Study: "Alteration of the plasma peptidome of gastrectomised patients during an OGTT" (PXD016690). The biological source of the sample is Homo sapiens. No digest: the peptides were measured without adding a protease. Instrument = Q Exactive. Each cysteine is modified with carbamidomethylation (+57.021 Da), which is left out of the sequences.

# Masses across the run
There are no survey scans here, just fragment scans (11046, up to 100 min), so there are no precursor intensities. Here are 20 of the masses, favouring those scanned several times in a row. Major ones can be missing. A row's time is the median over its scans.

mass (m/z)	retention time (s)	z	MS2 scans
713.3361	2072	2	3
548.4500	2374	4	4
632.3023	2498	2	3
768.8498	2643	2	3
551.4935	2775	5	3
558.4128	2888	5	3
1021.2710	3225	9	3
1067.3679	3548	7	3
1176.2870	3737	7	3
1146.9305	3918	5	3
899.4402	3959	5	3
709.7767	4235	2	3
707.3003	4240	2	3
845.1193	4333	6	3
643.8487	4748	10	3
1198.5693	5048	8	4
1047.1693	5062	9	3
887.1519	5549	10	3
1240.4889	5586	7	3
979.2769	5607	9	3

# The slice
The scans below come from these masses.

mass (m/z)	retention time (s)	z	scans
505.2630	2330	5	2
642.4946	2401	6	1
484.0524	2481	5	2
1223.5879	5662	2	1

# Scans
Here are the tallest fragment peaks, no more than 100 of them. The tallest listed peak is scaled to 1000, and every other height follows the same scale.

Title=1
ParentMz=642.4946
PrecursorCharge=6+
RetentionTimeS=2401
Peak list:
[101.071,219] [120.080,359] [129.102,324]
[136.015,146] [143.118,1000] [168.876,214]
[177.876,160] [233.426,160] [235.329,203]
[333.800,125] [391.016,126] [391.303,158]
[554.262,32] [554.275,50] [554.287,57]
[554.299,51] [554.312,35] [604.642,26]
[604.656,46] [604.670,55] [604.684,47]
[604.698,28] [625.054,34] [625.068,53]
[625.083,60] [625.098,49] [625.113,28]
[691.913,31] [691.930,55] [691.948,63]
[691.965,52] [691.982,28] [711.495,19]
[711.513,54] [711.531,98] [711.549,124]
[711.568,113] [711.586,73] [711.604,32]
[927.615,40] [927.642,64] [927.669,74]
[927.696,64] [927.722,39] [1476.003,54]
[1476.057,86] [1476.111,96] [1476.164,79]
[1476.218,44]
Peak annotations: no assignments
Proposed peptide: unknown

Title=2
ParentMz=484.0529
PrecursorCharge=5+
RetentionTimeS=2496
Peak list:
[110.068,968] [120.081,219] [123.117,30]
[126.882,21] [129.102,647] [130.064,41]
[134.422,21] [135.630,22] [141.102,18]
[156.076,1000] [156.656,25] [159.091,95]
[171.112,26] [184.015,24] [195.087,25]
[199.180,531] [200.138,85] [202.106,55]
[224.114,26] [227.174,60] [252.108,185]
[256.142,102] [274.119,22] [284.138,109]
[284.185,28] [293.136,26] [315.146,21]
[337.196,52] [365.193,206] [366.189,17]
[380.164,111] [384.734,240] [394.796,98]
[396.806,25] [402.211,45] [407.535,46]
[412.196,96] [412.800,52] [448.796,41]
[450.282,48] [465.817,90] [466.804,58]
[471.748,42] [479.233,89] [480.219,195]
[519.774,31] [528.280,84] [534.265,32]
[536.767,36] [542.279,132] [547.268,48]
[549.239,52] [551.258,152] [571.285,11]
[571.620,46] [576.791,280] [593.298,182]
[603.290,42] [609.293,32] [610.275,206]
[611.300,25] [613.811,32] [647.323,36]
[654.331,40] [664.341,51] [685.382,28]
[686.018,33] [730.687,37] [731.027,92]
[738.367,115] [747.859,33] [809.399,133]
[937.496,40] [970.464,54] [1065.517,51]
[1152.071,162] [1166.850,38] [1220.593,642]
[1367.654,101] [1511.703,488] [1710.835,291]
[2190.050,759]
Peak annotations: 156.076 y1 | 293.136 y2 | 380.164 y3 | 479.233 y4 | 610.275 y5 | 738.367 y6 | 809.399 y7 | 1220.593 y10 | 407.535 y10^3 | 1367.654 y11 | 1511.703 y13 | 547.268 y14^3 | 1710.835 y15 | 609.293 y16^3 | 2190.050 y20 | 730.687 y20^3 | 1152.071 y21^2 | 227.174 b2 | 199.180 a2 | 171.112 internal-LG | 195.087 internal-GH | 200.138 internal-AK | 252.108 internal-GGH | 256.142 internal-PW-CO | 284.138 internal-PW | 365.193 internal-LGGH | 412.196 internal-PWQ | 120.081 immonium F | 159.091 immonium W | 731.027 y20^3 iso1
Proposed peptide: ILGGHLDAKGSFPWQAKMVSHH
How sure: 0.99

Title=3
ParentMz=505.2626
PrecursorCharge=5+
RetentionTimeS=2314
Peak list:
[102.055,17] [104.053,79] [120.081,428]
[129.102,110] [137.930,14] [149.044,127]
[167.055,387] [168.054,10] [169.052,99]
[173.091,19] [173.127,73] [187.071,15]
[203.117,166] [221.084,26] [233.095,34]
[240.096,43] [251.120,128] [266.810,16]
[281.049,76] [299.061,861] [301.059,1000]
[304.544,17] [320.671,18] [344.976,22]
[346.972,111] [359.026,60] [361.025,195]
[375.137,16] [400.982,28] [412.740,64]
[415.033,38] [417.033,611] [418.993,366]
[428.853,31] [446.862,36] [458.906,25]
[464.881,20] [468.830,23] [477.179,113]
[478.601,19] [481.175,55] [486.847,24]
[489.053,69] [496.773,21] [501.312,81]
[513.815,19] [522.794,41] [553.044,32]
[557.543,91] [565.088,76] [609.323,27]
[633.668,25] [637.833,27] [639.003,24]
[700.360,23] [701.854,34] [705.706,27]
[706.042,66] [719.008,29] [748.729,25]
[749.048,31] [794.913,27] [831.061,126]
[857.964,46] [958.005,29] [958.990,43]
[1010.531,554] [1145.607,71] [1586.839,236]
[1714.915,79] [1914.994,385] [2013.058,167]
Peak annotations: 1145.607 y8 | 637.833 y9^2 | 701.854 y10^2 | 1586.839 y12 | 1714.915 y13 | 857.964 y13^2 | 1914.994 y15 | 958.005 y15^2 | 639.003 y15^3 | 705.706 y17^3 | 748.729 y18^3 | 251.120 a2 | 102.055 immonium E | 104.053 immonium M | 120.081 immonium F | 706.042 y17^3 iso1
Proposed peptide: FMETVAEKALQEYRKKHREE
How sure: 0.90

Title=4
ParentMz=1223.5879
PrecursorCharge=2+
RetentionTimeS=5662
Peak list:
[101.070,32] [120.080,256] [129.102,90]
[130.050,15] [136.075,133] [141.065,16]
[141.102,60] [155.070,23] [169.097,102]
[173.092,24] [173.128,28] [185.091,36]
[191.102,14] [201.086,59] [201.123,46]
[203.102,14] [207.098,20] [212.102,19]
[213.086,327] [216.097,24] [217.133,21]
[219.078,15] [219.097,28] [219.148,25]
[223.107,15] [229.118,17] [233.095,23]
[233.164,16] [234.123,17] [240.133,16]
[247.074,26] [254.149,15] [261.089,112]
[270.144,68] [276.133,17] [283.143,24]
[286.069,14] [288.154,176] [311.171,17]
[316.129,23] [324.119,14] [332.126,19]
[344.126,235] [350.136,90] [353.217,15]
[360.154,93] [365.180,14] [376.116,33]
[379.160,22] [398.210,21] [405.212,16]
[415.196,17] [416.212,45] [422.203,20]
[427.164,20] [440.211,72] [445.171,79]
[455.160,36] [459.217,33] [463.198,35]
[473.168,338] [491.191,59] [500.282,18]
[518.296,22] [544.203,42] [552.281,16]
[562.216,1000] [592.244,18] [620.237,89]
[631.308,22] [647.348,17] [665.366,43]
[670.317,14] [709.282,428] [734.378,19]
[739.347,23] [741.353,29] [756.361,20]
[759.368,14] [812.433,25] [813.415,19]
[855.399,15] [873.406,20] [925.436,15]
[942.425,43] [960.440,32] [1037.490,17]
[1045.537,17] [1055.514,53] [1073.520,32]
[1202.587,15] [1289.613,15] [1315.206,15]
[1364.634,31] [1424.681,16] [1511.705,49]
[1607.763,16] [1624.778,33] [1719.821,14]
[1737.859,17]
Peak annotations: 219.097 y2 | 350.136 y3 | 562.216 y5 | 709.282 y6 | 201.123 b2 | 631.308 b6 | 759.368 b8 | 873.406 b9 | 960.440 b10 | 1073.520 b11 | 1364.634 b14 | 1511.705 b15 | 1624.778 b16 | 1737.859 b17 | 201.086 y2-H2O | 332.126 y3-H2O | 544.203 y5-H2O | 353.217 b4-H2O | 670.317 b7-H2O | 741.353 b8-H2O | 855.399 b9-H2O | 942.425 b10-H2O | 1055.514 b11-H2O | 1202.587 b12-H2O | 1289.613 b13-H2O | 1607.763 b16-NH3 | 173.128 a2 | 185.091 internal-PD-CO | 213.086 internal-PD | 219.078 internal-DM-CO | 233.095 internal-ME-CO | 247.074 internal-DM | 261.089 internal-ME | 344.126 internal-PDM | 360.154 internal-FPD | 376.116 internal-DME | 405.212 internal-IFSG | 473.168 internal-PDME | 491.191 internal-FPDM | 120.080 immonium F
Proposed peptide: SLLGMEGANSIFSGFLLFPDMEA
How sure: 0.99

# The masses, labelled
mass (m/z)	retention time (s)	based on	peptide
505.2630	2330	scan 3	FMETVAEKALQEYRKKHREE
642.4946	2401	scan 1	unknown
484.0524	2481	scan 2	ILGGHLDAKGSFPWQAKMVSHH
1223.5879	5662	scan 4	SLLGMEGANSIFSGFLLFPDMEA